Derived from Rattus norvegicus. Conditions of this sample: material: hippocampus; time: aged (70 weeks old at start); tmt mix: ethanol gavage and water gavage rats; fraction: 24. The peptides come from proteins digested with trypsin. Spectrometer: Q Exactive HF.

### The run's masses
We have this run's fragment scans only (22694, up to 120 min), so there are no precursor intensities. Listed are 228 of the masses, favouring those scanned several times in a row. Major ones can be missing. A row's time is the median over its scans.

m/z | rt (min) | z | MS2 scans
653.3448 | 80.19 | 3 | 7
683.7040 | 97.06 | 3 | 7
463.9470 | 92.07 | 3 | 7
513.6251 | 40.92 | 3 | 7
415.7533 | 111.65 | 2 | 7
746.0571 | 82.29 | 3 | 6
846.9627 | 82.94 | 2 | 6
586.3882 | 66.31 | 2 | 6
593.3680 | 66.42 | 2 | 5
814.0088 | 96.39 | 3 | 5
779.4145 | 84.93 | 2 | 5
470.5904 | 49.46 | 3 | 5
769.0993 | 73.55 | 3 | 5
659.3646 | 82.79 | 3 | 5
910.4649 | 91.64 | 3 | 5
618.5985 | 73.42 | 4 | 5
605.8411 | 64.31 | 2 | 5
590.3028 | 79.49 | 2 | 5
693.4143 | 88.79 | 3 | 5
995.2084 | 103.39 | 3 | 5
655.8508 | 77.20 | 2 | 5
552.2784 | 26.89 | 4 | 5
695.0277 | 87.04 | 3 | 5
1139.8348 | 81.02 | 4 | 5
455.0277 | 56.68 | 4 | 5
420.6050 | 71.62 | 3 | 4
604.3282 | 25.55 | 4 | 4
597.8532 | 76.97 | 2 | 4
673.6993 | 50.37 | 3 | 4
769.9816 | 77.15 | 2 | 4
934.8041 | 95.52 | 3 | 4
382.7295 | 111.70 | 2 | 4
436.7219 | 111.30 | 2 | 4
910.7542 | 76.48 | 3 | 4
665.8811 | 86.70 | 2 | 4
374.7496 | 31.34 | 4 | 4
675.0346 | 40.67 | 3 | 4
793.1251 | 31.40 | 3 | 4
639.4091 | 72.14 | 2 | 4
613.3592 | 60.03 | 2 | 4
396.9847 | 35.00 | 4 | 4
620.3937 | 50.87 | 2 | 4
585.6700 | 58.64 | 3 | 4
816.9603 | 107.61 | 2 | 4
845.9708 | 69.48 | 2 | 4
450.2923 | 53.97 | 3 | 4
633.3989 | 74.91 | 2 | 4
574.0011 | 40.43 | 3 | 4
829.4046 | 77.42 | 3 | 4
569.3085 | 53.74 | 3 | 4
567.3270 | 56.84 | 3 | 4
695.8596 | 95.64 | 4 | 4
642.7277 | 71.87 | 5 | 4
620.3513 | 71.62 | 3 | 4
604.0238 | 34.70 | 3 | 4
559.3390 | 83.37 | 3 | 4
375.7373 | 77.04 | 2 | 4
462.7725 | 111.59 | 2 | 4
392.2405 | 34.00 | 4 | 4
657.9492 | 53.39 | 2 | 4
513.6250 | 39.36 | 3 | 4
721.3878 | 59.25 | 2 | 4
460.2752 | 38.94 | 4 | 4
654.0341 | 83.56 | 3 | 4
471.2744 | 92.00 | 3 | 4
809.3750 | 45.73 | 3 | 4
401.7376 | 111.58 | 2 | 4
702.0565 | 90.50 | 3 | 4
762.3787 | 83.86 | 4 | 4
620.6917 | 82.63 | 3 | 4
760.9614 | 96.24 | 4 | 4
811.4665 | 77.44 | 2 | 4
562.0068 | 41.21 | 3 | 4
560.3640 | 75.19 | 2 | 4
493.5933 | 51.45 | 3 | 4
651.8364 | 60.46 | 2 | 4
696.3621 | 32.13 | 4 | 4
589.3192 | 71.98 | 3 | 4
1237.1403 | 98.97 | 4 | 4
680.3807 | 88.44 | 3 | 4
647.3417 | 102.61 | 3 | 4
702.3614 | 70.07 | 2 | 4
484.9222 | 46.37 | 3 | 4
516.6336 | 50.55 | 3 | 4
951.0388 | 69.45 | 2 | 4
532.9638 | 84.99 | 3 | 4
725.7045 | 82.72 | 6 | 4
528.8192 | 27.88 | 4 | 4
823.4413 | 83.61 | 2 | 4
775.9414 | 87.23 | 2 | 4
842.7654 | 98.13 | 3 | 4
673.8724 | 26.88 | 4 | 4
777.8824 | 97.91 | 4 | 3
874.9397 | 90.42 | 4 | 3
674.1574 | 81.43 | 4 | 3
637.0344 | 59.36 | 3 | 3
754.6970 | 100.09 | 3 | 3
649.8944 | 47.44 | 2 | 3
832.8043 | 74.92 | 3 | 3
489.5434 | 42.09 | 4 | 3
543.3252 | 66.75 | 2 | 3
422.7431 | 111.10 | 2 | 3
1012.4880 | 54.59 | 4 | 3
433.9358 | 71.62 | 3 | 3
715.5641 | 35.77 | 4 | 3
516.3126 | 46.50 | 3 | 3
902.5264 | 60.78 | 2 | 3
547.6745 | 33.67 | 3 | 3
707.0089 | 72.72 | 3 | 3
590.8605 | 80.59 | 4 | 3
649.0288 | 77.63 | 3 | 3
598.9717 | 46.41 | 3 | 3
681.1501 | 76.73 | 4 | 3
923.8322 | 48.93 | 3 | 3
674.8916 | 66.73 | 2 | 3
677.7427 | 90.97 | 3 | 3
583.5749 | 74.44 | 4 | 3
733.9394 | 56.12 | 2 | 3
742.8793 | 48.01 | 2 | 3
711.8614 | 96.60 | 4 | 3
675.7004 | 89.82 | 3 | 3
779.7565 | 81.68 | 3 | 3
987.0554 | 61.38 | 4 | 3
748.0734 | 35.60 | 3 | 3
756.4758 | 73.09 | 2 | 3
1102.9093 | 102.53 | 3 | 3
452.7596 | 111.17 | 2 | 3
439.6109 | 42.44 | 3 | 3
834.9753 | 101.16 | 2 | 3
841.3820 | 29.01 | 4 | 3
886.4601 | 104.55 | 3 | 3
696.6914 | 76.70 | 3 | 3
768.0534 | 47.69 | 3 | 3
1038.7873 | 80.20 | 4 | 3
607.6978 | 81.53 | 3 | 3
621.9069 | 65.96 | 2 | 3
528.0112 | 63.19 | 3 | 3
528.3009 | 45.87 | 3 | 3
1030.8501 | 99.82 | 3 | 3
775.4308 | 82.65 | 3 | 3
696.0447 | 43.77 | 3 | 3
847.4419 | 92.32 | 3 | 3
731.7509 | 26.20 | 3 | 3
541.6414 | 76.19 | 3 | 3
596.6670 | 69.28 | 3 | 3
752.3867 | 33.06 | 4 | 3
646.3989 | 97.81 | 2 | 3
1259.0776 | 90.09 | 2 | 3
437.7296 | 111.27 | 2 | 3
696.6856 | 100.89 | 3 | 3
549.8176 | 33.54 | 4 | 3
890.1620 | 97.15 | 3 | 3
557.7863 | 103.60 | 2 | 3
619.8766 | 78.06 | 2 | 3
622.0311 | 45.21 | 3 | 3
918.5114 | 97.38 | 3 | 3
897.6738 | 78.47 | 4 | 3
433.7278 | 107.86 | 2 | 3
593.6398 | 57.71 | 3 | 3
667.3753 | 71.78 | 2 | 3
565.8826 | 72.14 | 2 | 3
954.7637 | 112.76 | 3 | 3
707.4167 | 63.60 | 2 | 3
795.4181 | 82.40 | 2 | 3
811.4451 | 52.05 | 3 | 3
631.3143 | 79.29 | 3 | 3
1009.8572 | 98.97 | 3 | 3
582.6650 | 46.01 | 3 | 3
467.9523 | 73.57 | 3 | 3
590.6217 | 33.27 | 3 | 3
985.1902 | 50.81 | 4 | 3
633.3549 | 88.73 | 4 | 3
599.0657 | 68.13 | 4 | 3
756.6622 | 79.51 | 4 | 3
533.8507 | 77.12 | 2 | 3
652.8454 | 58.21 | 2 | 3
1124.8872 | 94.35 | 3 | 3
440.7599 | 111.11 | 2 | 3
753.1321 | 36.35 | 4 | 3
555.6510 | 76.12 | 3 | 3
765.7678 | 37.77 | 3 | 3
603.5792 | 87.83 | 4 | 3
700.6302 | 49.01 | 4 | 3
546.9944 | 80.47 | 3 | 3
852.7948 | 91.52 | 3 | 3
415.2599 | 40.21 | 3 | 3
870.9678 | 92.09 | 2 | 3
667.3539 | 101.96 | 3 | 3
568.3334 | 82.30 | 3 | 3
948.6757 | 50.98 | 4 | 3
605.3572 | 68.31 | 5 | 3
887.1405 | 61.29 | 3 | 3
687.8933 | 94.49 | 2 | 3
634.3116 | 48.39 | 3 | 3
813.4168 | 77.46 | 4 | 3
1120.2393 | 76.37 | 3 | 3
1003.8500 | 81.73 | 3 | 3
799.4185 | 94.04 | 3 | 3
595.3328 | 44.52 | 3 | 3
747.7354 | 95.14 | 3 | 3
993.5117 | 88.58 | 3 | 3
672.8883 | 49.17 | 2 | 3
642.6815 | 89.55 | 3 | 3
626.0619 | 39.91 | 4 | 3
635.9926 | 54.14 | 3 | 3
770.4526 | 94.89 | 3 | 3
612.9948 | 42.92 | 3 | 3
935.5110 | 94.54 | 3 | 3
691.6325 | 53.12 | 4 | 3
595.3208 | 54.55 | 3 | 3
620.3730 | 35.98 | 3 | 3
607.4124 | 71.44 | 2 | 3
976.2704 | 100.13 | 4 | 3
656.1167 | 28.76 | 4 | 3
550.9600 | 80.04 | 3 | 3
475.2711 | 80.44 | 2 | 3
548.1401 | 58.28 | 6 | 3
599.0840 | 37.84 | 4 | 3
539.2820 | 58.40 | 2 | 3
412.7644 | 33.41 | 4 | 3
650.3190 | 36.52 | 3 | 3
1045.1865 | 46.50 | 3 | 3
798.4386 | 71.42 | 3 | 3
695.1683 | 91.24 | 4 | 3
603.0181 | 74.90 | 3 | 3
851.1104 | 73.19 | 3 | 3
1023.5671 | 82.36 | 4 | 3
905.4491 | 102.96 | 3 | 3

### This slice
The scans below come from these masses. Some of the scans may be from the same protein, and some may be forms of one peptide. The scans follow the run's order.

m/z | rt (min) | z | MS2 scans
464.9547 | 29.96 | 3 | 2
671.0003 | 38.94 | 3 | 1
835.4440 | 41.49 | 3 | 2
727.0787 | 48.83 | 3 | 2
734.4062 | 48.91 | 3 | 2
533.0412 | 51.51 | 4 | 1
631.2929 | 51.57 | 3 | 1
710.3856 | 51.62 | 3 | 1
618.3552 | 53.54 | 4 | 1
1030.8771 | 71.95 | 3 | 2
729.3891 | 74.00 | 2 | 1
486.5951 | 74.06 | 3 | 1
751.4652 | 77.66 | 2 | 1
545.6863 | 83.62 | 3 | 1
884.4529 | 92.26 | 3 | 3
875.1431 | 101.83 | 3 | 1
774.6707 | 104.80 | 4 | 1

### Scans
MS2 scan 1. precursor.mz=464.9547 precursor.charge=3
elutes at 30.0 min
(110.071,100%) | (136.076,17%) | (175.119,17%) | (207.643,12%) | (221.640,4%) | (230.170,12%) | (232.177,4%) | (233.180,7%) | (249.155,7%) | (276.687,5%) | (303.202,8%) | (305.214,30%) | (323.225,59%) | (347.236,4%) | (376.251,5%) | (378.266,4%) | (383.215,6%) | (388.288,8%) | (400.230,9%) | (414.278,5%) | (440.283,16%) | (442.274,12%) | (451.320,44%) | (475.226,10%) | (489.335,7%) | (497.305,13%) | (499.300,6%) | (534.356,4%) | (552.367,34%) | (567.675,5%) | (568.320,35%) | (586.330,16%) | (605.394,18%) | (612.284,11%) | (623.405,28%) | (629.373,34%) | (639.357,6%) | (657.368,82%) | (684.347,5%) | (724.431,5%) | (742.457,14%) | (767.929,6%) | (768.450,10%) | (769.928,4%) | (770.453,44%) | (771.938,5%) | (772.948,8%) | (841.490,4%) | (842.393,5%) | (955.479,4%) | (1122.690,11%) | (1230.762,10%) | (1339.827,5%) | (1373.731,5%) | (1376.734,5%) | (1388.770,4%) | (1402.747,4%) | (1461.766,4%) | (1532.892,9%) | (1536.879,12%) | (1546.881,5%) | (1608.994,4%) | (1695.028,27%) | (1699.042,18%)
Leading candidate: RTAAVSAIATK(tmtpro)
Est. probability: 0.99
Next best: none in contention
From: Ketimine reductase mu-crystallin (Crym, Q9QYU4)
Ions assigned: {"y2++": 276.69, "y3-H2O++": 303.20, "intact tag": 305.21, "b4+": 400.23, "y1+": 451.32, "b5+": 499.30, "y2-H2O+": 534.36, "y2+": 552.37, "b6-H2O+": 568.32, "b6+": 586.33, "y3-H2O+": 605.39, "y3+": 623.41, "a7+": 629.37, "b7-H2O+": 639.36, "b7+": 657.37, "a8+": 742.46, "b8+": 770.45, "b9+": 841.49}

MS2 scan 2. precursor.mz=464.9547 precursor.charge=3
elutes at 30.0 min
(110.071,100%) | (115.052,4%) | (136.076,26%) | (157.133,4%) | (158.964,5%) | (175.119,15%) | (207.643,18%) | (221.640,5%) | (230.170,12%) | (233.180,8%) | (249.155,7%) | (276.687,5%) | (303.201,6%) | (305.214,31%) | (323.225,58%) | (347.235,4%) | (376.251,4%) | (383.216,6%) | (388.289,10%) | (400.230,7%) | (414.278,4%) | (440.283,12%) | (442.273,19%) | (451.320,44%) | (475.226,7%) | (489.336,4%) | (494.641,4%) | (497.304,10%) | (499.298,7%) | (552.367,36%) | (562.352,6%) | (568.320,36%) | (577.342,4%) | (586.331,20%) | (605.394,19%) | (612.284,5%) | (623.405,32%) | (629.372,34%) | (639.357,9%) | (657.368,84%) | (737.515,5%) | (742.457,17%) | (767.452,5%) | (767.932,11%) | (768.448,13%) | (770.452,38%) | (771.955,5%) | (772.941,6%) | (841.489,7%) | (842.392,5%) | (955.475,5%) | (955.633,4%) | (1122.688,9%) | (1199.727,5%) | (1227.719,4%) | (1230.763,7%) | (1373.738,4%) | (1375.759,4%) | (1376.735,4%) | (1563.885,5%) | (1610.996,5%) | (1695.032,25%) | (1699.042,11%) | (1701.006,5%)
Same precursor as scan 1 and at about the same time. Shared peaks include that scan's b6+, b7+, b8+, b9+, y1+, y2+, y2++ and y3+.
Leading candidate: RTAAVSAIATK(tmtpro)
Est. probability: 0.99
Next best: none in contention
From: Ketimine reductase mu-crystallin (Crym, Q9QYU4)
Ions assigned: {"y2++": 276.69, "y3-H2O++": 303.20, "intact tag": 305.21, "b4+": 400.23, "y1+": 451.32, "b5+": 499.30, "y2+": 552.37, "b6-H2O+": 568.32, "b6+": 586.33, "y3-H2O+": 605.39, "y3+": 623.41, "a7+": 629.37, "b7-H2O+": 639.36, "b7+": 657.37, "a8+": 742.46, "b8+": 770.45, "b9+": 841.49}

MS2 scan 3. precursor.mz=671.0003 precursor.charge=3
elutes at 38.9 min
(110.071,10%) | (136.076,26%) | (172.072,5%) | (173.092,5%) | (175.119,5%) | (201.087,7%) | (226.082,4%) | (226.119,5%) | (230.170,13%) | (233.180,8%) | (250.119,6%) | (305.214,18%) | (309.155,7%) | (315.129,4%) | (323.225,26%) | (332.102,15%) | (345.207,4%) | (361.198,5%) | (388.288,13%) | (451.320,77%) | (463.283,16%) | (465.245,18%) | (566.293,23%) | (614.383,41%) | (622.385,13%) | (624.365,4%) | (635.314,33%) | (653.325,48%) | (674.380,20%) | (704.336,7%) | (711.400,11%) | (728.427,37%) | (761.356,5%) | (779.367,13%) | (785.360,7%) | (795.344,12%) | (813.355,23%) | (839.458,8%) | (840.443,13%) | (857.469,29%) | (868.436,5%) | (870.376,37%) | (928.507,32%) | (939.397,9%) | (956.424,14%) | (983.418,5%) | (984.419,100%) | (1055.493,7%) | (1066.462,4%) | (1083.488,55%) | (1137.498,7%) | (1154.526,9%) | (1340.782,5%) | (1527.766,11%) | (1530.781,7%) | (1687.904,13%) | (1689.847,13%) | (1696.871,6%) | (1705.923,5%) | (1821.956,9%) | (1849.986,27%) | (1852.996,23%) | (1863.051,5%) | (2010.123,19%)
Leading candidate: (tmtpro)-C(cam)TSC(cam)GNVAENYK(tmtpro)
Est. probability: 0.99
Next best: none in contention
From: NAD-dependent protein deacylase sirtuin-5, mitochondrial (Sirt5, Q68FX9)
Ions assigned: {"imm Y": 136.08, "internal-GN": 172.07, "internal-AE-CO": 173.09, "internal-AE": 201.09, "intact tag": 305.21, "internal-AEN": 315.13, "internal-C(cam)GN": 332.10, "y1+": 451.32, "b1+": 465.25, "b2+": 566.29, "y2+": 614.38, "b3-H2O+": 635.31, "b3+": 653.33, "y3-NH3+": 711.40, "y3+": 728.43, "a4+": 785.36, "b4-H2O+": 795.34, "b4+": 813.36, "y4-H2O+": 839.46, "y4-NH3+": 840.44, "y4+": 857.47, "b5+": 870.38, "y5+": 928.51, "a6+": 956.42, "b6+": 984.42, "a7+": 1055.49, "b7-NH3+": 1066.46, "b7+": 1083.49, "b8-NH3+": 1137.50, "b8+": 1154.53}

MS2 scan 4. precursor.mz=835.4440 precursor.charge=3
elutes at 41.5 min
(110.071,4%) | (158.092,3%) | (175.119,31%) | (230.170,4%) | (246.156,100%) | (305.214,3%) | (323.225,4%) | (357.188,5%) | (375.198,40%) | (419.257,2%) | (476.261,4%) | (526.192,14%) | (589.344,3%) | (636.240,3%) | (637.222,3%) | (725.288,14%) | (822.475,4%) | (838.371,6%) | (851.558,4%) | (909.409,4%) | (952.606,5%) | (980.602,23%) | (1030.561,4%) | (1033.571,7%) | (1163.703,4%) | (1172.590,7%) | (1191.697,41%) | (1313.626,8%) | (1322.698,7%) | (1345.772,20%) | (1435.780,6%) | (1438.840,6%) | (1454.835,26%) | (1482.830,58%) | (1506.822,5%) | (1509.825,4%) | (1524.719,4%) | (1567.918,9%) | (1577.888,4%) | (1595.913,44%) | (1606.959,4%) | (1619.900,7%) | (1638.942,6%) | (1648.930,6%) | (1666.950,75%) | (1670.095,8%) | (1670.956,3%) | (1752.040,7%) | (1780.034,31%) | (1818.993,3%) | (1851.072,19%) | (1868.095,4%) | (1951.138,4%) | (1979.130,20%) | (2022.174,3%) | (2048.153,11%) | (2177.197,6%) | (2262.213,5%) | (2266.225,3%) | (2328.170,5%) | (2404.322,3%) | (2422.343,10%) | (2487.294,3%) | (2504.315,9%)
Leading candidate: (tmtpro)-NK(tmtpro)EPNPGHLAIAQC(triox)EAR
Est. probability: 0.90
Next best: none in contention
From: NAD-dependent protein deacylase sirtuin-5, mitochondrial (Sirt5, Q68FX9)
Ions assigned: {"imm H": 110.07, "y1-NH3+": 158.09, "y1+": 175.12, "y2+": 246.16, "intact tag": 305.21, "y3-H2O+": 357.19, "y3+": 375.20, "b1+": 419.26, "internal-PGHLA": 476.26, "y4+": 526.19, "internal-PGHLAI": 589.34, "y5-H2O+": 636.24, "y5-NH3+": 637.22, "y6+": 725.29, "y7+": 838.37, "b2+": 851.56, "y8+": 909.41, "a3+": 952.61, "b3+": 980.60, "a5+": 1163.70, "b5+": 1191.70, "y12+": 1313.63, "b7+": 1345.77, "a8+": 1454.84, "b8+": 1482.83, "y14+": 1524.72, "a9+": 1567.92, "b9+": 1595.91, "b10-H2O+": 1648.93, "b10+": 1666.95, "a11+": 1752.04, "b11+": 1780.03, "b12+": 1851.07, "a13+": 1951.14, "b13+": 1979.13, "precursor+": 2504.32}

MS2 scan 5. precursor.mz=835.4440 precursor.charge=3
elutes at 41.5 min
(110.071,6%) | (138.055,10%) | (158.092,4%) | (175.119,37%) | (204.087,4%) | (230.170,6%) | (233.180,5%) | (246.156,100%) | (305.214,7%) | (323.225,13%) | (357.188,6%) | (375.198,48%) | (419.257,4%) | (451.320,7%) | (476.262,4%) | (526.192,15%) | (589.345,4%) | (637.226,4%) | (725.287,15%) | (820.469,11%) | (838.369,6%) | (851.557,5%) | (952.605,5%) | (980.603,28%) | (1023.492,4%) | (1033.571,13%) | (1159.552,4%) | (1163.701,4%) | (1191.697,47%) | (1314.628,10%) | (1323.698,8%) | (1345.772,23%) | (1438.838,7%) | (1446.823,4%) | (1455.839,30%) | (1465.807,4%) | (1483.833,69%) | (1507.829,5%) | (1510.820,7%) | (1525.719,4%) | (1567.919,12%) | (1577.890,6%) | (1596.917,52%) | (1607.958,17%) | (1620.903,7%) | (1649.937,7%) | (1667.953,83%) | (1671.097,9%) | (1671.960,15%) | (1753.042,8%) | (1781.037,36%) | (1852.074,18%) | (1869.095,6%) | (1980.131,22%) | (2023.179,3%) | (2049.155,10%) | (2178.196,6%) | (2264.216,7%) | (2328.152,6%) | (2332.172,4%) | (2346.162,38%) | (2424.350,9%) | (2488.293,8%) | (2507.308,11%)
The same precursor as scan 4 and at about the same time. The peaks in common include scan 4's b5+, b7+, y1+, y2+, y3+, y4+, y6+ and y7+.
Leading candidate: (tmtpro)-NK(tmtpro)EPNPGHLAIAQC(triox)EAR
Est. probability: 0.90
Next best: none in contention
From: NAD-dependent protein deacylase sirtuin-5, mitochondrial (Sirt5, Q68FX9)
Ions assigned: {"imm H": 110.07, "y1-NH3+": 158.09, "y1+": 175.12, "y2+": 246.16, "intact tag": 305.21, "y3-H2O+": 357.19, "y3+": 375.20, "b1+": 419.26, "internal-PGHLA": 476.26, "y4+": 526.19, "internal-PGHLAI": 589.35, "y5-NH3+": 637.23, "y6+": 725.29, "y7+": 838.37, "b2+": 851.56, "a3+": 952.61, "b3+": 980.60, "y10+": 1159.55, "a5+": 1163.70, "b5+": 1191.70, "b7+": 1345.77, "b8-NH3+": 1465.81, "b9-H2O+": 1577.89, "b10-NH3+": 1649.94}

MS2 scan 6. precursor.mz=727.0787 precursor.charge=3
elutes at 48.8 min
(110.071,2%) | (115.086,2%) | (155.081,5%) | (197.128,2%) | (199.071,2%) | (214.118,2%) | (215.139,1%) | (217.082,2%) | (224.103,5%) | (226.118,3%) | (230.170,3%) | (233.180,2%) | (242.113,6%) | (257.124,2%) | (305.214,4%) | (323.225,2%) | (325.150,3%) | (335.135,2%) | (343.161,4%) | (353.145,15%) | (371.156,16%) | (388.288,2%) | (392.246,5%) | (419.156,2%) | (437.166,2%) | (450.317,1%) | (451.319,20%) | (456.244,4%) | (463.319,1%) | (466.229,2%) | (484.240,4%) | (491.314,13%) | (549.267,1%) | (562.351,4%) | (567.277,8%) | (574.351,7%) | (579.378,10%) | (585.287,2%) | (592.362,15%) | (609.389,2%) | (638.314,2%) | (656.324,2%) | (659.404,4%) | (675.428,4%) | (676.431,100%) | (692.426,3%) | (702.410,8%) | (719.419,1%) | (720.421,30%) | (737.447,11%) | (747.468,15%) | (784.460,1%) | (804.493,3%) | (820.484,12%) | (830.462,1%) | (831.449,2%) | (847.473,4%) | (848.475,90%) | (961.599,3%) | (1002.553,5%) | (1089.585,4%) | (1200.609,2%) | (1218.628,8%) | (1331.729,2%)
Leading candidate: (tmtpro)-SVTQQPGSEITAPQK(tmtpro)
Est. probability: 0.99
Next best: none in contention
From: Valine--tRNA ligase (Vars1, Q04462)
Ions assigned: {"internal-PG": 155.08, "internal-IT-H2O": 197.13, "internal-SE-H2O": 199.07, "internal-IT": 215.14, "internal-SE": 217.08, "internal-PGS-H2O": 224.10, "internal-QP": 226.12, "internal-PGS": 242.11, "internal-QQ": 257.12, "intact tag": 305.21, "internal-PGSE": 371.16, "b1+": 392.25, "y1+": 451.32, "a2+": 463.32, "internal-PGSEI": 484.24, "b2+": 491.31, "y2-NH3+": 562.35, "b3-H2O+": 574.35, "y2+": 579.38, "internal-PGSEIT": 585.29, "b3+": 592.36, "y3-NH3+": 659.40, "y3+": 676.43, "a4+": 692.43, "b4-H2O+": 702.41, "b4+": 720.42, "y4+": 747.47, "a5+": 820.48, "b5-H2O+": 830.46, "b5-NH3+": 831.45, "b5+": 848.48, "y6+": 961.60, "b7+": 1002.55, "b8+": 1089.59, "b9-H2O+": 1200.61, "b9+": 1218.63}

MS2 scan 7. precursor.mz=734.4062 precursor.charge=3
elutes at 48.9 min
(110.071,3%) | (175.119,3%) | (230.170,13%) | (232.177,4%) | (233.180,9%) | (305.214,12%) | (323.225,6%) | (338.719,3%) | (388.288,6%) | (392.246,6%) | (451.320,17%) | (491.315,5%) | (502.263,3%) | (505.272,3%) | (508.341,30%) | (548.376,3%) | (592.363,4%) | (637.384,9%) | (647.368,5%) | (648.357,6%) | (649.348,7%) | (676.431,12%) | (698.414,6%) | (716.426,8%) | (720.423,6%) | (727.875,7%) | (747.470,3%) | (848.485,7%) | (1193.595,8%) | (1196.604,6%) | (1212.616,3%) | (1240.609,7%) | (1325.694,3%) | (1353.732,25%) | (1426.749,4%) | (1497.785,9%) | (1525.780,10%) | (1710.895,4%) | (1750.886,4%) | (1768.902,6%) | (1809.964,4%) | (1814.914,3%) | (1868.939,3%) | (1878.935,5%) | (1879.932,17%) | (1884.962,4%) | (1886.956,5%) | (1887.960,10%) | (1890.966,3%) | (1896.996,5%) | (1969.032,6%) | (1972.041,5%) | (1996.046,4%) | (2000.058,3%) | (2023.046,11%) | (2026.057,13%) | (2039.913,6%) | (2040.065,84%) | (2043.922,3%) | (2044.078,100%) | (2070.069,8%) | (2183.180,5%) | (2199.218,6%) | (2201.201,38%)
Against scan 6, this peptide measures about 21.98 Da heavier. Recurring here: that scan's b1+, b2+, b3+, b4+, b5+, y1+, y3+ and y4+. Moved by the same mass: that scan's b9+ to 1240.61.
Leading candidate: (tmtpro)-SVTQQPGSEITAPQK(tmtpro) plus a sodium ion in place of a proton (+21.982 Da), site not determined
Est. probability: 0.90
Next best: none in contention
From: Valine--tRNA ligase (Vars1, Q04462)
Ions assigned: {"intact tag": 305.21, "y3++": 338.72, "b1+": 392.25, "y1+": 451.32, "b2+": 491.32, "b3+": 592.36, "y3+": 676.43, "b4+": 720.42, "y4+": 747.47, "b5+": 848.49, "a9+": 1212.62, "b9+": 1240.61, "y10+": 1353.73, "a12+": 1497.79, "b12+": 1525.78, "y13+": 1710.90, "b14+": 1750.89, "y14+": 1809.96, "precursor+": 2201.20}

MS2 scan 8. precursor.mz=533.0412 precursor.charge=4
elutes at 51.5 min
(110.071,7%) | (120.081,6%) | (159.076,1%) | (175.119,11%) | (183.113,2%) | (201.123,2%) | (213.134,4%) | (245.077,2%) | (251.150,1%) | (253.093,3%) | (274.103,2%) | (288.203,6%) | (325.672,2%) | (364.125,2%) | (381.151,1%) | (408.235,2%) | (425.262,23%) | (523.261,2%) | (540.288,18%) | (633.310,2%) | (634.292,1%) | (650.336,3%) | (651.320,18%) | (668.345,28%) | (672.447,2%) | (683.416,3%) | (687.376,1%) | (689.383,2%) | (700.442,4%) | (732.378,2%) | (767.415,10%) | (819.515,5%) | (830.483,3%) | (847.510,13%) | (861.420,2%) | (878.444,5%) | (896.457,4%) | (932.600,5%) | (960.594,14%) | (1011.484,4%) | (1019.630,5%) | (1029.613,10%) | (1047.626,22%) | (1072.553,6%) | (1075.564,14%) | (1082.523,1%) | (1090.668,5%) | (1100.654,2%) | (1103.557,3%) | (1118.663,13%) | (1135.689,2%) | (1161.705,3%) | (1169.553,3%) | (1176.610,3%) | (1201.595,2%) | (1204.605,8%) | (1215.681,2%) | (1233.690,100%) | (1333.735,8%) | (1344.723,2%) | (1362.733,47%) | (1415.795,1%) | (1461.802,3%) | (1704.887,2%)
Leading candidate: (tmtpro)-RAPAFLSADEVQDHLR
Est. probability: 0.99
Next best: none in contention
From: Ketimine reductase mu-crystallin (Crym, Q9QYU4)
Ions assigned: {"imm H": 110.07, "imm F": 120.08, "internal-SA": 159.08, "y1+": 175.12, "internal-LS-H2O": 183.11, "internal-LS": 201.12, "y3++": 213.13, "internal-DE": 245.08, "internal-HL": 251.15, "internal-DH": 253.09, "internal-SAD": 274.10, "y2+": 288.20, "y5-H2O++": 325.67, "internal-QDH": 381.15, "y3-NH3+": 408.24, "y3+": 425.26, "y4-NH3+": 523.26, "y4+": 540.29, "y11-NH3++": 633.31, "y5-H2O+": 650.34, "y5-NH3+": 651.32, "y5+": 668.35, "a4+": 672.45, "b4-NH3+": 683.42, "b4+": 700.44, "y6+": 767.42, "a5+": 819.52, "b5-NH3+": 830.48, "b5+": 847.51, "y7-H2O+": 878.44, "y7+": 896.46, "a6+": 932.60, "b6+": 960.59, "y8+": 1011.48, "a7+": 1019.63, "b7-H2O+": 1029.61, "b7+": 1047.63, "y9+": 1082.52, "a8+": 1090.67, "b8-H2O+": 1100.65, "b8+": 1118.66, "y10+": 1169.55, "b9-H2O+": 1215.68, "b9+": 1233.69, "b10-H2O+": 1344.72, "b10+": 1362.73, "b11+": 1461.80, "b13+": 1704.89}

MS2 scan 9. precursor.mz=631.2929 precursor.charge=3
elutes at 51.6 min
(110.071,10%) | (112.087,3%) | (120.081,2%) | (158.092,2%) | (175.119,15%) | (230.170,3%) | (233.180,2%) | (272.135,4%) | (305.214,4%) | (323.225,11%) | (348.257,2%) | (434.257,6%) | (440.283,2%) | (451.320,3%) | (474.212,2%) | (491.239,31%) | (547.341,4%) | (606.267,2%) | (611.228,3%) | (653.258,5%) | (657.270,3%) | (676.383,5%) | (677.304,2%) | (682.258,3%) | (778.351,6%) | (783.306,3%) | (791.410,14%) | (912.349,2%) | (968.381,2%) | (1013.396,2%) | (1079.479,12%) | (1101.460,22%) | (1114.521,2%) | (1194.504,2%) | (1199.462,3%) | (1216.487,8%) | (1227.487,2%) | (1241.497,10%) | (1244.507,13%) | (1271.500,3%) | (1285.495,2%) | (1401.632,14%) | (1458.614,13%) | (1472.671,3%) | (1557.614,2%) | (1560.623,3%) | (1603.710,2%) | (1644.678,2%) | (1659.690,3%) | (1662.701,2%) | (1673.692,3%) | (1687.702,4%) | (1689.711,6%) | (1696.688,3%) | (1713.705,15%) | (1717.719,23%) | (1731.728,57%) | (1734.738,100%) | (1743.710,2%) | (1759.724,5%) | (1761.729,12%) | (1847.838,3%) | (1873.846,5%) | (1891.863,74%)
Leading candidate: (tmtpro)-ELEDATETADAMNR + a sodium ion in place of a proton (+21.982 Da) (site open)
Est. probability: 0.90
Next best: none in contention
From: Myosin-9 (Myh9, Q62812)
Ions assigned: {"imm R-NH3": 112.09, "y1-NH3+": 158.09, "y1+": 175.12, "y2-NH3+": 272.14, "intact tag": 305.21, "b1+": 434.26, "y4-NH3+": 474.21, "y4+": 491.24, "b2+": 547.34, "y5+": 606.27, "b3+": 676.38, "y6+": 677.30, "y7+": 778.35, "y10+": 1079.48, "b7+": 1114.52, "y11-NH3+": 1199.46, "y11+": 1216.49, "b10+": 1401.63, "y13+": 1458.61, "b11+": 1472.67, "b12+": 1603.71, "precursor+": 1891.86}

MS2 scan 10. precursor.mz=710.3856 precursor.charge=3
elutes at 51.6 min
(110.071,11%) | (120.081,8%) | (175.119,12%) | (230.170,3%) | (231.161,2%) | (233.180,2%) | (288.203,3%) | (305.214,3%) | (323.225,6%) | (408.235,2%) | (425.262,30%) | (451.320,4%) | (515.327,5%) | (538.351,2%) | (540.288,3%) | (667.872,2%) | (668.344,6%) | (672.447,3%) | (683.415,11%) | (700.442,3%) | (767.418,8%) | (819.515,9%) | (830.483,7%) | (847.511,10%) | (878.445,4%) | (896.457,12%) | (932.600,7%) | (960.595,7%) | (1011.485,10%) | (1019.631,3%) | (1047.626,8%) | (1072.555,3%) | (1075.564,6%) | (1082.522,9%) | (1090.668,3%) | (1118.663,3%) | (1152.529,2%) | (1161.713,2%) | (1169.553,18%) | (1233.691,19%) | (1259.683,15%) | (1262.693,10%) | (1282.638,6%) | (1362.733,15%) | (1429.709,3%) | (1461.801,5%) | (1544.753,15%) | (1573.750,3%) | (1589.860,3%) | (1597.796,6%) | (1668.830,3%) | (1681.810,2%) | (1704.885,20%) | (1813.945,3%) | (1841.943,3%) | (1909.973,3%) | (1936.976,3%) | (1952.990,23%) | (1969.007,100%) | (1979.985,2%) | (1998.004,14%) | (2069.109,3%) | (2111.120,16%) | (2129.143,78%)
Same neutral mass as scan 8, at another charge and at about the same time. Shared peaks include scan 8's y3+, y4+, y5+, y6+, y7+, y8+, y9+ and y10+.
Leading candidate: (tmtpro)-RAPAFLSADEVQDHLR
Est. probability: 0.99
Next best: none in contention
From: Ketimine reductase mu-crystallin (Crym, Q9QYU4)
Ions assigned: {"imm H": 110.07, "imm F": 120.08, "y1+": 175.12, "b1++": 231.16, "y2+": 288.20, "intact tag": 305.21, "y3-NH3+": 408.24, "y3+": 425.26, "b2-NH3+": 515.33, "y4+": 540.29, "y5+": 668.34, "a4+": 672.45, "b4-NH3+": 683.42, "b4+": 700.44, "y6+": 767.42, "a5+": 819.52, "b5-NH3+": 830.48, "b5+": 847.51, "y7-H2O+": 878.45, "y7+": 896.46, "a6+": 932.60, "b6+": 960.60, "y8+": 1011.49, "a7+": 1019.63, "b7+": 1047.63, "y9+": 1082.52, "a8+": 1090.67, "b8+": 1118.66, "y10-NH3+": 1152.53, "y10+": 1169.55, "b9+": 1233.69, "y11+": 1282.64, "b10+": 1362.73, "y12+": 1429.71, "b11+": 1461.80, "b12+": 1589.86, "y14+": 1597.80, "y15+": 1668.83, "b13+": 1704.89, "a14+": 1813.95, "b14+": 1841.94, "precursor+": 2129.14}

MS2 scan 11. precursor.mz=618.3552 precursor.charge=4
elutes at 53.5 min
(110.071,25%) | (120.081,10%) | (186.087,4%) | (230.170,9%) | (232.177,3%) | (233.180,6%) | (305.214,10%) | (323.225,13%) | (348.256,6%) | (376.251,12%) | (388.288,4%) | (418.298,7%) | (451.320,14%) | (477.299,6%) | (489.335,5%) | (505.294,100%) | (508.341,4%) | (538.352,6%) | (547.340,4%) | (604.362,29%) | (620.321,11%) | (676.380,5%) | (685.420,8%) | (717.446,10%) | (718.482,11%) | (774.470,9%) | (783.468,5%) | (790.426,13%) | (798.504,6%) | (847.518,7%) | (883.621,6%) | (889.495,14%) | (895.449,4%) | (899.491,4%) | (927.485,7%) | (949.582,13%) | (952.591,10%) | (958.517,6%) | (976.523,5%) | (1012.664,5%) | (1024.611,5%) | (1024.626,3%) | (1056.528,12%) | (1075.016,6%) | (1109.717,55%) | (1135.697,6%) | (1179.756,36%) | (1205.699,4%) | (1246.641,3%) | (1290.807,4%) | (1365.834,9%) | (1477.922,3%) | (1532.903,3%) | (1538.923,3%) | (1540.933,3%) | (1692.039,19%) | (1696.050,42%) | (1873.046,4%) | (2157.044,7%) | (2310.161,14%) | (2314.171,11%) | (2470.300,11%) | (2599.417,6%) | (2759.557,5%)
Leading candidate: (tmtpro)-LADLGDSEGQAPEK(tmtpro)K(tmtpro)
Est. probability: 0.99
Next best: none in contention
From: G-patch domain and KOW motifs-containing protein (Gpkow, G3V8Z3)
Ions assigned: {"intact tag": 305.21, "b1+": 418.30, "y1+": 451.32, "b2+": 489.34, "b3+": 604.36, "b4+": 717.45, "b5+": 774.47, "y2+": 883.62, "b6+": 889.50, "b7-H2O+": 958.52, "b7+": 976.52, "y3+": 1012.66, "y4+": 1109.72, "y6-H2O+": 1290.81, "y7+": 1365.83}

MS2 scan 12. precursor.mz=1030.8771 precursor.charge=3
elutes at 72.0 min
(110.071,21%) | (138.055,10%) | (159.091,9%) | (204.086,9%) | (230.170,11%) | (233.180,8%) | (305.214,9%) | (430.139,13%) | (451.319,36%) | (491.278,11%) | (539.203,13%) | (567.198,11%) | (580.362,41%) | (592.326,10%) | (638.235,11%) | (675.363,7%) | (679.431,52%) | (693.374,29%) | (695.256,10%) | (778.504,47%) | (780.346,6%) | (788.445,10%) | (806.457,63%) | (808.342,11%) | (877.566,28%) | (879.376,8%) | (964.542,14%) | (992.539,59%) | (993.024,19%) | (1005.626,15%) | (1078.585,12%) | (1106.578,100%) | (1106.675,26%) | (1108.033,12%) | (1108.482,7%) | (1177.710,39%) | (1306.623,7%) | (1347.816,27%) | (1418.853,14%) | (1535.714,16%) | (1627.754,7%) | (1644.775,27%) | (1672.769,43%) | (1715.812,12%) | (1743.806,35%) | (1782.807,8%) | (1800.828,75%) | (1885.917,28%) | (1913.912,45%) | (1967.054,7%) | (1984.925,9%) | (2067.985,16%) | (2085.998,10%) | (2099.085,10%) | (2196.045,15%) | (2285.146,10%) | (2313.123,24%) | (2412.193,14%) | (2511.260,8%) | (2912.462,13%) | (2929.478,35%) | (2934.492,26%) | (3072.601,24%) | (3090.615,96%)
Leading candidate: (tmtpro)-GETTLWNPGC(cam)DHAGIATQVVVEK(tmtpro)
Est. probability: 0.99
Next best: none in contention
From: Valine--tRNA ligase (Vars1, Q04462)
Ions assigned: {"imm H": 110.07, "imm W": 159.09, "intact tag": 305.21, "internal-PGC(cam)D": 430.14, "y1+": 451.32, "b2+": 491.28, "internal-PGC(cam)DH": 567.20, "y2+": 580.36, "b3+": 592.33, "internal-PGC(cam)DHA": 638.24, "b4-H2O+": 675.36, "y3+": 679.43, "b4+": 693.37, "y4+": 778.50, "b5-H2O+": 788.45, "b5+": 806.46, "y5+": 877.57, "a6+": 964.54, "b6+": 992.54, "y16++": 993.02, "y6+": 1005.63, "a7+": 1078.59, "b7+": 1106.58, "y7+": 1106.68, "y8+": 1177.71, "y10+": 1347.82, "y11+": 1418.85, "b11+": 1535.71, "a12+": 1644.78, "b12+": 1672.77, "a13+": 1715.81, "b13+": 1743.81, "b14-H2O+": 1782.81, "b14+": 1800.83, "a15+": 1885.92, "b15+": 1913.91, "b17-H2O+": 2067.99, "b17+": 2086.00, "y17+": 2099.09, "b18-H2O+": 2196.05, "y18+": 2285.15, "b19+": 2313.12, "b20+": 2412.19, "b21+": 2511.26, "precursor+": 3090.62}

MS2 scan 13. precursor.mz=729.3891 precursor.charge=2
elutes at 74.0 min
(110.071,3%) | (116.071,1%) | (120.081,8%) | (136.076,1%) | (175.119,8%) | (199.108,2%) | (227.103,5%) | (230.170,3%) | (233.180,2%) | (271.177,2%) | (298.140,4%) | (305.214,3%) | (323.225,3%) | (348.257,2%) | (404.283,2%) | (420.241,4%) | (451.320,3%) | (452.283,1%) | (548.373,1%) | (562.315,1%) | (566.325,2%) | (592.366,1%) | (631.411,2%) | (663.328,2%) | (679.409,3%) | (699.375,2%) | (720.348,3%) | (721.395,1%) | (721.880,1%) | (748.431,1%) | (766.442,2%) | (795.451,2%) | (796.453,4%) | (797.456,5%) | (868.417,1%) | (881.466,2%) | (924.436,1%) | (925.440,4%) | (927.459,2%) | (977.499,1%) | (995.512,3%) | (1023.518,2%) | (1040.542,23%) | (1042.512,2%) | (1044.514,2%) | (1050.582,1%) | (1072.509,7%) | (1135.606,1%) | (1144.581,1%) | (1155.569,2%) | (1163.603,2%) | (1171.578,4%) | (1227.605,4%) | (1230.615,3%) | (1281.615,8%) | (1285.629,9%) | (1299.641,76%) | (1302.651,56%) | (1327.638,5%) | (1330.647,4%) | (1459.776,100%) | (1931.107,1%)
Leading candidate: (tmtpro)-DNEGFGFVLR
Est. probability: 0.90
Next best: none in contention
From: SH3 and multiple ankyrin repeat domains protein 2 (Shank2, Q9QX74)
Ions assigned: {"imm F": 120.08, "y1+": 175.12, "y2-NH3+": 271.18, "intact tag": 305.21, "b1+": 420.24, "b3+": 663.33, "b4+": 720.35, "y7+": 795.45, "b6+": 924.44}

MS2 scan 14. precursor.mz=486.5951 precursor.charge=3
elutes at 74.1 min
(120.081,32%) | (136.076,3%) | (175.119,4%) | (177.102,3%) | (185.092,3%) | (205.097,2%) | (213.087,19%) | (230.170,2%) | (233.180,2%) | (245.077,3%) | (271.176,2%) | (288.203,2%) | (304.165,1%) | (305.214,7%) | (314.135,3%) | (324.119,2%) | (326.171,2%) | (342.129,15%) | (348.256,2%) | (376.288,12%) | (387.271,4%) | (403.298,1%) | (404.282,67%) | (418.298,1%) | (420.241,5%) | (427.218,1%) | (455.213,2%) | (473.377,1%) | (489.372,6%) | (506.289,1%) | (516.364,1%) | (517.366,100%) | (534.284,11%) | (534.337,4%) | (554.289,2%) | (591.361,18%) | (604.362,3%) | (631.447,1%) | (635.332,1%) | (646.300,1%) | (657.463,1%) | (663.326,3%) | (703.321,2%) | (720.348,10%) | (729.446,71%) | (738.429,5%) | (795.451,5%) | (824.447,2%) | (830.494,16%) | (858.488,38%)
The same neutral mass as scan 13, in a different charge state and at about the same time. Shared peaks include scan 13's b1+, b3+, b4+, y1+ and y7+.
Leading candidate: (tmtpro)-DNEGFGFVLR
Est. probability: 0.99
Next best: none in contention
From: SH3 and multiple ankyrin repeat domains protein 2 (Shank2, Q9QX74)
Ions assigned: {"imm F": 120.08, "y1+": 175.12, "y2-NH3+": 271.18, "y2+": 288.20, "internal-GFV": 304.17, "intact tag": 305.21, "y3+": 387.27, "b1+": 420.24, "a2+": 506.29, "b2+": 534.28, "y4+": 534.34, "y5+": 591.36, "a3+": 635.33, "b3-NH3+": 646.30, "b3+": 663.33, "b4-NH3+": 703.32, "b4+": 720.35, "y6+": 738.43, "y7+": 795.45}

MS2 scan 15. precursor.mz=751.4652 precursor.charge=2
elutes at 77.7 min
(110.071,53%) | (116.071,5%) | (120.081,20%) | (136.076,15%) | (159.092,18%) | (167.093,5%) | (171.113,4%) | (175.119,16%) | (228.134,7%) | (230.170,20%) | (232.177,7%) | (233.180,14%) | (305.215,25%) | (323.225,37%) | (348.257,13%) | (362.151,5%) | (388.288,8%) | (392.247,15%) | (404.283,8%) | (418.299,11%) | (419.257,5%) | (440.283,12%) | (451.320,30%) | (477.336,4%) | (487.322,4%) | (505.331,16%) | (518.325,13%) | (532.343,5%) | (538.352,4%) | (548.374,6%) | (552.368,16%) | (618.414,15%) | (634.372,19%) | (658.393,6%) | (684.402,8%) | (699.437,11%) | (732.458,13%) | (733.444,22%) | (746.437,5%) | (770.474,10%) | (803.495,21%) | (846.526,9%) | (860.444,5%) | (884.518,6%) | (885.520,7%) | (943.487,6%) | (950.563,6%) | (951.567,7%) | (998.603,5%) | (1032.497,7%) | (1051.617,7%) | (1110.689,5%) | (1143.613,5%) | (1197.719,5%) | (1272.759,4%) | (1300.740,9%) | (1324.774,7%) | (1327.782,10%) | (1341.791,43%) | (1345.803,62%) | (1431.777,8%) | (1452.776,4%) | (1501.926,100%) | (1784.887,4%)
Leading candidate: (tmtpro)-SLLNAFTK(tmtpro)
Est. probability: 0.99
Next best: none in contention
From: SH3 and multiple ankyrin repeat domains protein 2 (Shank2, Q9QX74)
Ions assigned: {"imm F": 120.08, "intact tag": 305.22, "b1+": 392.25, "y1+": 451.32, "a2+": 477.34, "b2-H2O+": 487.32, "b2+": 505.33, "y2+": 552.37, "b3+": 618.41, "y3+": 699.44, "b4+": 732.46, "y4+": 770.47, "b5+": 803.50, "y5+": 884.52, "y5+ isotope": 885.52, "b6+": 950.56, "b7+": 1051.62, "y7+": 1110.69, "precursor+": 1501.93}

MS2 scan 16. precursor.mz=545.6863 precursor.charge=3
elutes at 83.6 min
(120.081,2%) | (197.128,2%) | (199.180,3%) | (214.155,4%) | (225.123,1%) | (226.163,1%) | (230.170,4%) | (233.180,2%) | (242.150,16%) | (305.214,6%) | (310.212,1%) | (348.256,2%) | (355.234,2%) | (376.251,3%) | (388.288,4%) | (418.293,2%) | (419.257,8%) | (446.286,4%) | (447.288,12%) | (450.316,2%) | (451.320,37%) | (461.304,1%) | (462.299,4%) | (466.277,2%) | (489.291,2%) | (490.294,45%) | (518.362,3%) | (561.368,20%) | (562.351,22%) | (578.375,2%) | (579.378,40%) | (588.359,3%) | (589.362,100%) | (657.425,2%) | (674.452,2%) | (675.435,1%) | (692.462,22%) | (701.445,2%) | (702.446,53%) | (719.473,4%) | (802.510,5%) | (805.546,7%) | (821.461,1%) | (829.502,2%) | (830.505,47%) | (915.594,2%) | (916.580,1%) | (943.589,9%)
Leading candidate: (tmtpro)-NAVLQLLQK(tmtpro)
Est. probability: 0.99
Next best: none in contention
From: Pleckstrin homology-like domain, family B, member 1 (Phldb1, A0ABK0LXJ5)
Ions assigned: {"internal-LQ-CO": 214.16, "y1++": 226.16, "internal-LQ": 242.15, "intact tag": 305.21, "internal-LQL": 355.23, "b1+": 419.26, "y1+": 451.32, "a2+": 462.30, "b2+": 490.29, "a3+": 561.37, "y2-NH3+": 562.35, "y2+": 579.38, "b3+": 589.36, "y3-H2O+": 674.45, "y3-NH3+": 675.44, "y3+": 692.46, "b4+": 702.45, "a5+": 802.51, "y4+": 805.55, "b5+": 830.51, "a6+": 915.59, "y5-NH3+": 916.58, "b6+": 943.59}

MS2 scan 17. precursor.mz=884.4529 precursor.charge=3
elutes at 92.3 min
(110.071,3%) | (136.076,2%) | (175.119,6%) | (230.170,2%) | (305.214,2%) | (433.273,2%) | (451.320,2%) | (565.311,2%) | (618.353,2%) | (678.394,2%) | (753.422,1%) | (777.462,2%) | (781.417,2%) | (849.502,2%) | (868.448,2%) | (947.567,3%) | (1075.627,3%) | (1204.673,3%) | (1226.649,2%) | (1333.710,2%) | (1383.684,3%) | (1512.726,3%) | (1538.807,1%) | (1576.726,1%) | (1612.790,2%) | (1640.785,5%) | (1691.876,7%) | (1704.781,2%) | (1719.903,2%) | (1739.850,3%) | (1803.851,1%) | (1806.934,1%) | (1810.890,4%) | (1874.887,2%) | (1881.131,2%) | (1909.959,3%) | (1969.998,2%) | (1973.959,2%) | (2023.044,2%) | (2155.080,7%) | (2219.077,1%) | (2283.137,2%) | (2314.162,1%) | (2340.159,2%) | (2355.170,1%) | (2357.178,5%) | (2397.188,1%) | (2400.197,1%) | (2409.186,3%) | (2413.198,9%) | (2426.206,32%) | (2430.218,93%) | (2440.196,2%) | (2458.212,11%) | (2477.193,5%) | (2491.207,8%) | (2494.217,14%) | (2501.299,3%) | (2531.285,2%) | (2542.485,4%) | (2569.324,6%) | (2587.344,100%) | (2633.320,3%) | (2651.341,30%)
Leading candidate: (tmtpro)-QGQYSPM(ox)AIEEQVAVIYAGVR + a sodium ion in place of a proton (+21.982 Da) (site open)
Est. probability: 0.35
Next best: other, probability 0.65
From: ATP synthase F(1) complex subunit alpha, mitochondrial (Atp5f1a, P15999), if the peptide is right
Ions assigned: {"imm Y": 136.08, "y1+": 175.12, "intact tag": 305.21, "b1+": 433.27, "y5+": 565.31, "b3+": 618.35, "y6+": 678.39, "a4+": 753.42, "y7+": 777.46, "b4+": 781.42, "b5+": 868.45, "y9+": 947.57, "y10+": 1075.63, "y11+": 1204.67, "b10-CH4SO+": 1383.68, "b11-CH4SO+": 1512.73, "b11+": 1576.73, "b12-CH4SO+": 1640.79, "b12+": 1704.78, "y16-CH4SO+": 1719.90, "b13-CH4SO+": 1739.85, "b13+": 1803.85, "y17-CH4SO+": 1806.93, "b14-CH4SO+": 1810.89, "b14+": 1874.89, "b15-CH4SO+": 1909.96, "y18-CH4SO+": 1970.00, "b15+": 1973.96, "b16-CH4SO+": 2023.04, "y20-CH4SO+": 2155.08, "y20+": 2219.08, "b19-CH4SO+": 2314.16, "precursor+": 2651.34}

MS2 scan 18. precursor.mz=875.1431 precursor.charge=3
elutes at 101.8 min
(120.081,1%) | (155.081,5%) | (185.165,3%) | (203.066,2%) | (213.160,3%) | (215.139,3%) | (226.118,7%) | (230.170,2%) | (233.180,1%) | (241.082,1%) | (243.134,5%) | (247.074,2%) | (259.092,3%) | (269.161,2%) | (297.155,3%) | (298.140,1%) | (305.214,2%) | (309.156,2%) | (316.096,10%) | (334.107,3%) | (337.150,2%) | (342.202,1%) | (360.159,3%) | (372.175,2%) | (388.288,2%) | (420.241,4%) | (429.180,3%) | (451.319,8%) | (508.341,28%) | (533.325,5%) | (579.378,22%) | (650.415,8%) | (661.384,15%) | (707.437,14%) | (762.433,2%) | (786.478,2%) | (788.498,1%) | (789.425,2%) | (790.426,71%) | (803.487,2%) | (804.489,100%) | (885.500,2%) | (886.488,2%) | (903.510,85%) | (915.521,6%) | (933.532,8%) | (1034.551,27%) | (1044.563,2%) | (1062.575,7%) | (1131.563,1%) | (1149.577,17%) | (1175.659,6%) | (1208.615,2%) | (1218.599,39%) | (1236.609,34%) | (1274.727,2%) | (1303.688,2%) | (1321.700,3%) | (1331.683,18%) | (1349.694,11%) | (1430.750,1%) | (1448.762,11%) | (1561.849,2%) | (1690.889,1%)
Leading candidate: (tmtpro)-DLQEIMDSLVLEEPGAAGK(tmtpro)
Est. probability: 0.99
Next best: none in contention
From: Pleckstrin homology-like domain, family B, member 1 (Phldb1, A0ABK0LXJ5)
Ions assigned: {"internal-PG": 155.08, "internal-LV-CO": 185.17, "internal-DS": 203.07, "internal-LV": 213.16, "internal-EI-CO": 215.14, "internal-PGA": 226.12, "internal-EE-H2O": 241.08, "internal-EI": 243.13, "internal-MD": 247.07, "internal-EE": 259.09, "internal-PGAA": 297.16, "intact tag": 305.21, "internal-MDS-H2O": 316.10, "internal-MDS": 334.11, "internal-VLE": 342.20, "internal-IMD": 360.16, "internal-LEE": 372.18, "b1+": 420.24, "y1+": 451.32, "y2+": 508.34, "b2+": 533.33, "y3+": 579.38, "y4+": 650.42, "b3+": 661.38, "y5+": 707.44, "a4+": 762.43, "b4+": 790.43, "y6+": 804.49, "b5-H2O+": 885.50, "b5-NH3+": 886.49, "b5+": 903.51, "y7-H2O+": 915.52, "y7+": 933.53, "b6+": 1034.55, "y8-H2O+": 1044.56, "y8+": 1062.58, "b7-H2O+": 1131.56, "b7+": 1149.58, "y9+": 1175.66, "a8+": 1208.62, "b8-H2O+": 1218.60, "b8+": 1236.61, "y10+": 1274.73, "a9+": 1321.70, "b9-H2O+": 1331.68, "b9+": 1349.69, "b10-H2O+": 1430.75, "b10+": 1448.76, "b11+": 1561.85, "b12+": 1690.89}

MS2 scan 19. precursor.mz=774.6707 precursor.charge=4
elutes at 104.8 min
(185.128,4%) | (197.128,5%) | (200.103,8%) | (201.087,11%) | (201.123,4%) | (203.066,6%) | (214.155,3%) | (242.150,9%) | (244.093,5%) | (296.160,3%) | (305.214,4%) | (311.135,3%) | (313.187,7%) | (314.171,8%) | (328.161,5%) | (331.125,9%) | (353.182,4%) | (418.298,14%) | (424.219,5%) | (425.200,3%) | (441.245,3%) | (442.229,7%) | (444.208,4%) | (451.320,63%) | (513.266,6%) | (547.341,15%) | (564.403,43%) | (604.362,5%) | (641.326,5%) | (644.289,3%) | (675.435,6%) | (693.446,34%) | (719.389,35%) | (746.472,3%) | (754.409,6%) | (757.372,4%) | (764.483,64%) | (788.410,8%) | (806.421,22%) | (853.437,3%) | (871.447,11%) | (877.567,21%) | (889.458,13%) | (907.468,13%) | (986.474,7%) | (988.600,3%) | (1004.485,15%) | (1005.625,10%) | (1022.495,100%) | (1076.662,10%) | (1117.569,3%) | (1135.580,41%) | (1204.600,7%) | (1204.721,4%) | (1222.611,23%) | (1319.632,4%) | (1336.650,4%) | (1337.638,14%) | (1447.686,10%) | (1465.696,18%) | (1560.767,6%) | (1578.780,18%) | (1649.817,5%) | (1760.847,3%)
Leading candidate: (tmtpro)-LEGDSTDLSDQIAELQAQIAELK(tmtpro)
Est. probability: 0.99
Next best: none in contention
From: Myosin-9 (Myh9, Q62812)
Ions assigned: {"internal-IA": 185.13, "internal-QA": 200.10, "internal-AE": 201.09, "internal-LS": 201.12, "internal-DS": 203.07, "internal-QI-CO": 214.16, "internal-QI": 242.15, "internal-DQ": 244.09, "internal-IAE-H2O": 296.16, "intact tag": 305.21, "internal-QIA": 313.19, "internal-IAE": 314.17, "internal-QAQ": 328.16, "internal-SDQ": 331.13, "b1+": 418.30, "internal-LQAQ": 441.25, "internal-QIAE": 442.23, "internal-LSDQ": 444.21, "y1+": 451.32, "b2+": 547.34, "y2+": 564.40, "b3+": 604.36, "y3-H2O+": 675.44, "y3+": 693.45, "b4+": 719.39, "y4-H2O+": 746.47, "y4+": 764.48, "b5-H2O+": 788.41, "b5+": 806.42, "y5+": 877.57, "b6-H2O+": 889.46, "b6+": 907.47, "y6-NH3+": 988.60, "b7-H2O+": 1004.49, "y6+": 1005.63, "b7+": 1022.50, "y7+": 1076.66, "b8-H2O+": 1117.57, "b8+": 1135.58, "b9-H2O+": 1204.60, "y8+": 1204.72, "b9+": 1222.61, "b10-H2O+": 1319.63, "b10+": 1337.64, "b11-H2O+": 1447.69, "b11+": 1465.70, "b12-H2O+": 1560.77, "b12+": 1578.78, "b13+": 1649.82, "b14-H2O+": 1760.85}

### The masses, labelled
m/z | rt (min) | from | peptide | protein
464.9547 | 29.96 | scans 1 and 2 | RTAAVSAIATK(tmtpro) | Crym
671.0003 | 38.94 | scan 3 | (tmtpro)-C(cam)TSC(cam)GNVAENYK(tmtpro) | Sirt5
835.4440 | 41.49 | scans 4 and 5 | (tmtpro)-NK(tmtpro)EPNPGHLAIAQC(triox)EAR | Sirt5
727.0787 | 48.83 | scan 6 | (tmtpro)-SVTQQPGSEITAPQK(tmtpro) | Vars1
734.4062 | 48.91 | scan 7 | (tmtpro)-SVTQQPGSEITAPQK(tmtpro) + a sodium ion in place of a proton (+21.982 Da) (site open) | Vars1
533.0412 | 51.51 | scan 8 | (tmtpro)-RAPAFLSADEVQDHLR | Crym
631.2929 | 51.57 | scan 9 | (tmtpro)-ELEDATETADAMNR, carrying a sodium ion in place of a proton (+21.982 Da) at an undetermined site | Myh9
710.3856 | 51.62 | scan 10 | (tmtpro)-RAPAFLSADEVQDHLR | Crym
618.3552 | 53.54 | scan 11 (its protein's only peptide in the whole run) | (tmtpro)-LADLGDSEGQAPEK(tmtpro)K(tmtpro) | Gpkow (rests on one peptide)
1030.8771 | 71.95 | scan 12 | (tmtpro)-GETTLWNPGC(cam)DHAGIATQVVVEK(tmtpro) | Vars1
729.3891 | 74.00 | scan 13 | (tmtpro)-DNEGFGFVLR | Shank2
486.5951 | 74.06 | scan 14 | (tmtpro)-DNEGFGFVLR | Shank2
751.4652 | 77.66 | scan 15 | (tmtpro)-SLLNAFTK(tmtpro) | Shank2
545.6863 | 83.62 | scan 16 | (tmtpro)-NAVLQLLQK(tmtpro) | Phldb1
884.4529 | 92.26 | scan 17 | (tmtpro)-QGQYSPM(ox)AIEEQVAVIYAGVR and a sodium ion in place of a proton (+21.982 Da), position not fixed by the fragments (only a guess) | Atp5f1a, if the peptide is right
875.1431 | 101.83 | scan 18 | (tmtpro)-DLQEIMDSLVLEEPGAAGK(tmtpro) | Phldb1
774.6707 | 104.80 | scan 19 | (tmtpro)-LEGDSTDLSDQIAELQAQIAELK(tmtpro) | Myh9

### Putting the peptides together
- Scans 1, 2, 8 and 10: 2 peptides of Ketimine reductase mu-crystallin (Crym, Q9QYU4). These scans cover residues 3-18 and 118-128 of its 313 residues.
- Scans 3, 4 and 5: 2 peptides of NAD-dependent protein deacylase sirtuin-5, mitochondrial (Sirt5, Q68FX9). These scans cover residues 111-127 and 166-177 of its 310 residues.
- Scans 6, 7 and 12: 2 peptides of Valine--tRNA ligase (Vars1, Q04462). These scans cover residues 215-229 and 372-394 of its 1264 residues.
- Scans 9 and 19: 2 peptides of Myosin-9 (Myh9, Q62812). These scans cover residues 1053-1075 and 1900-1913 of its 1961 residues.
- Scans 13, 14 and 15: 2 peptides of SH3 and multiple ankyrin repeat domains protein 2 (Shank2, Q9QX74). These scans cover residues 3-10 and 255-264 of its 1474 residues.
- Scans 16 and 18: 2 peptides of Pleckstrin homology-like domain, family B, member 1 (Phldb1, A0ABK0LXJ5). These scans cover residues 311-329 and 993-1001 of its 1548 residues.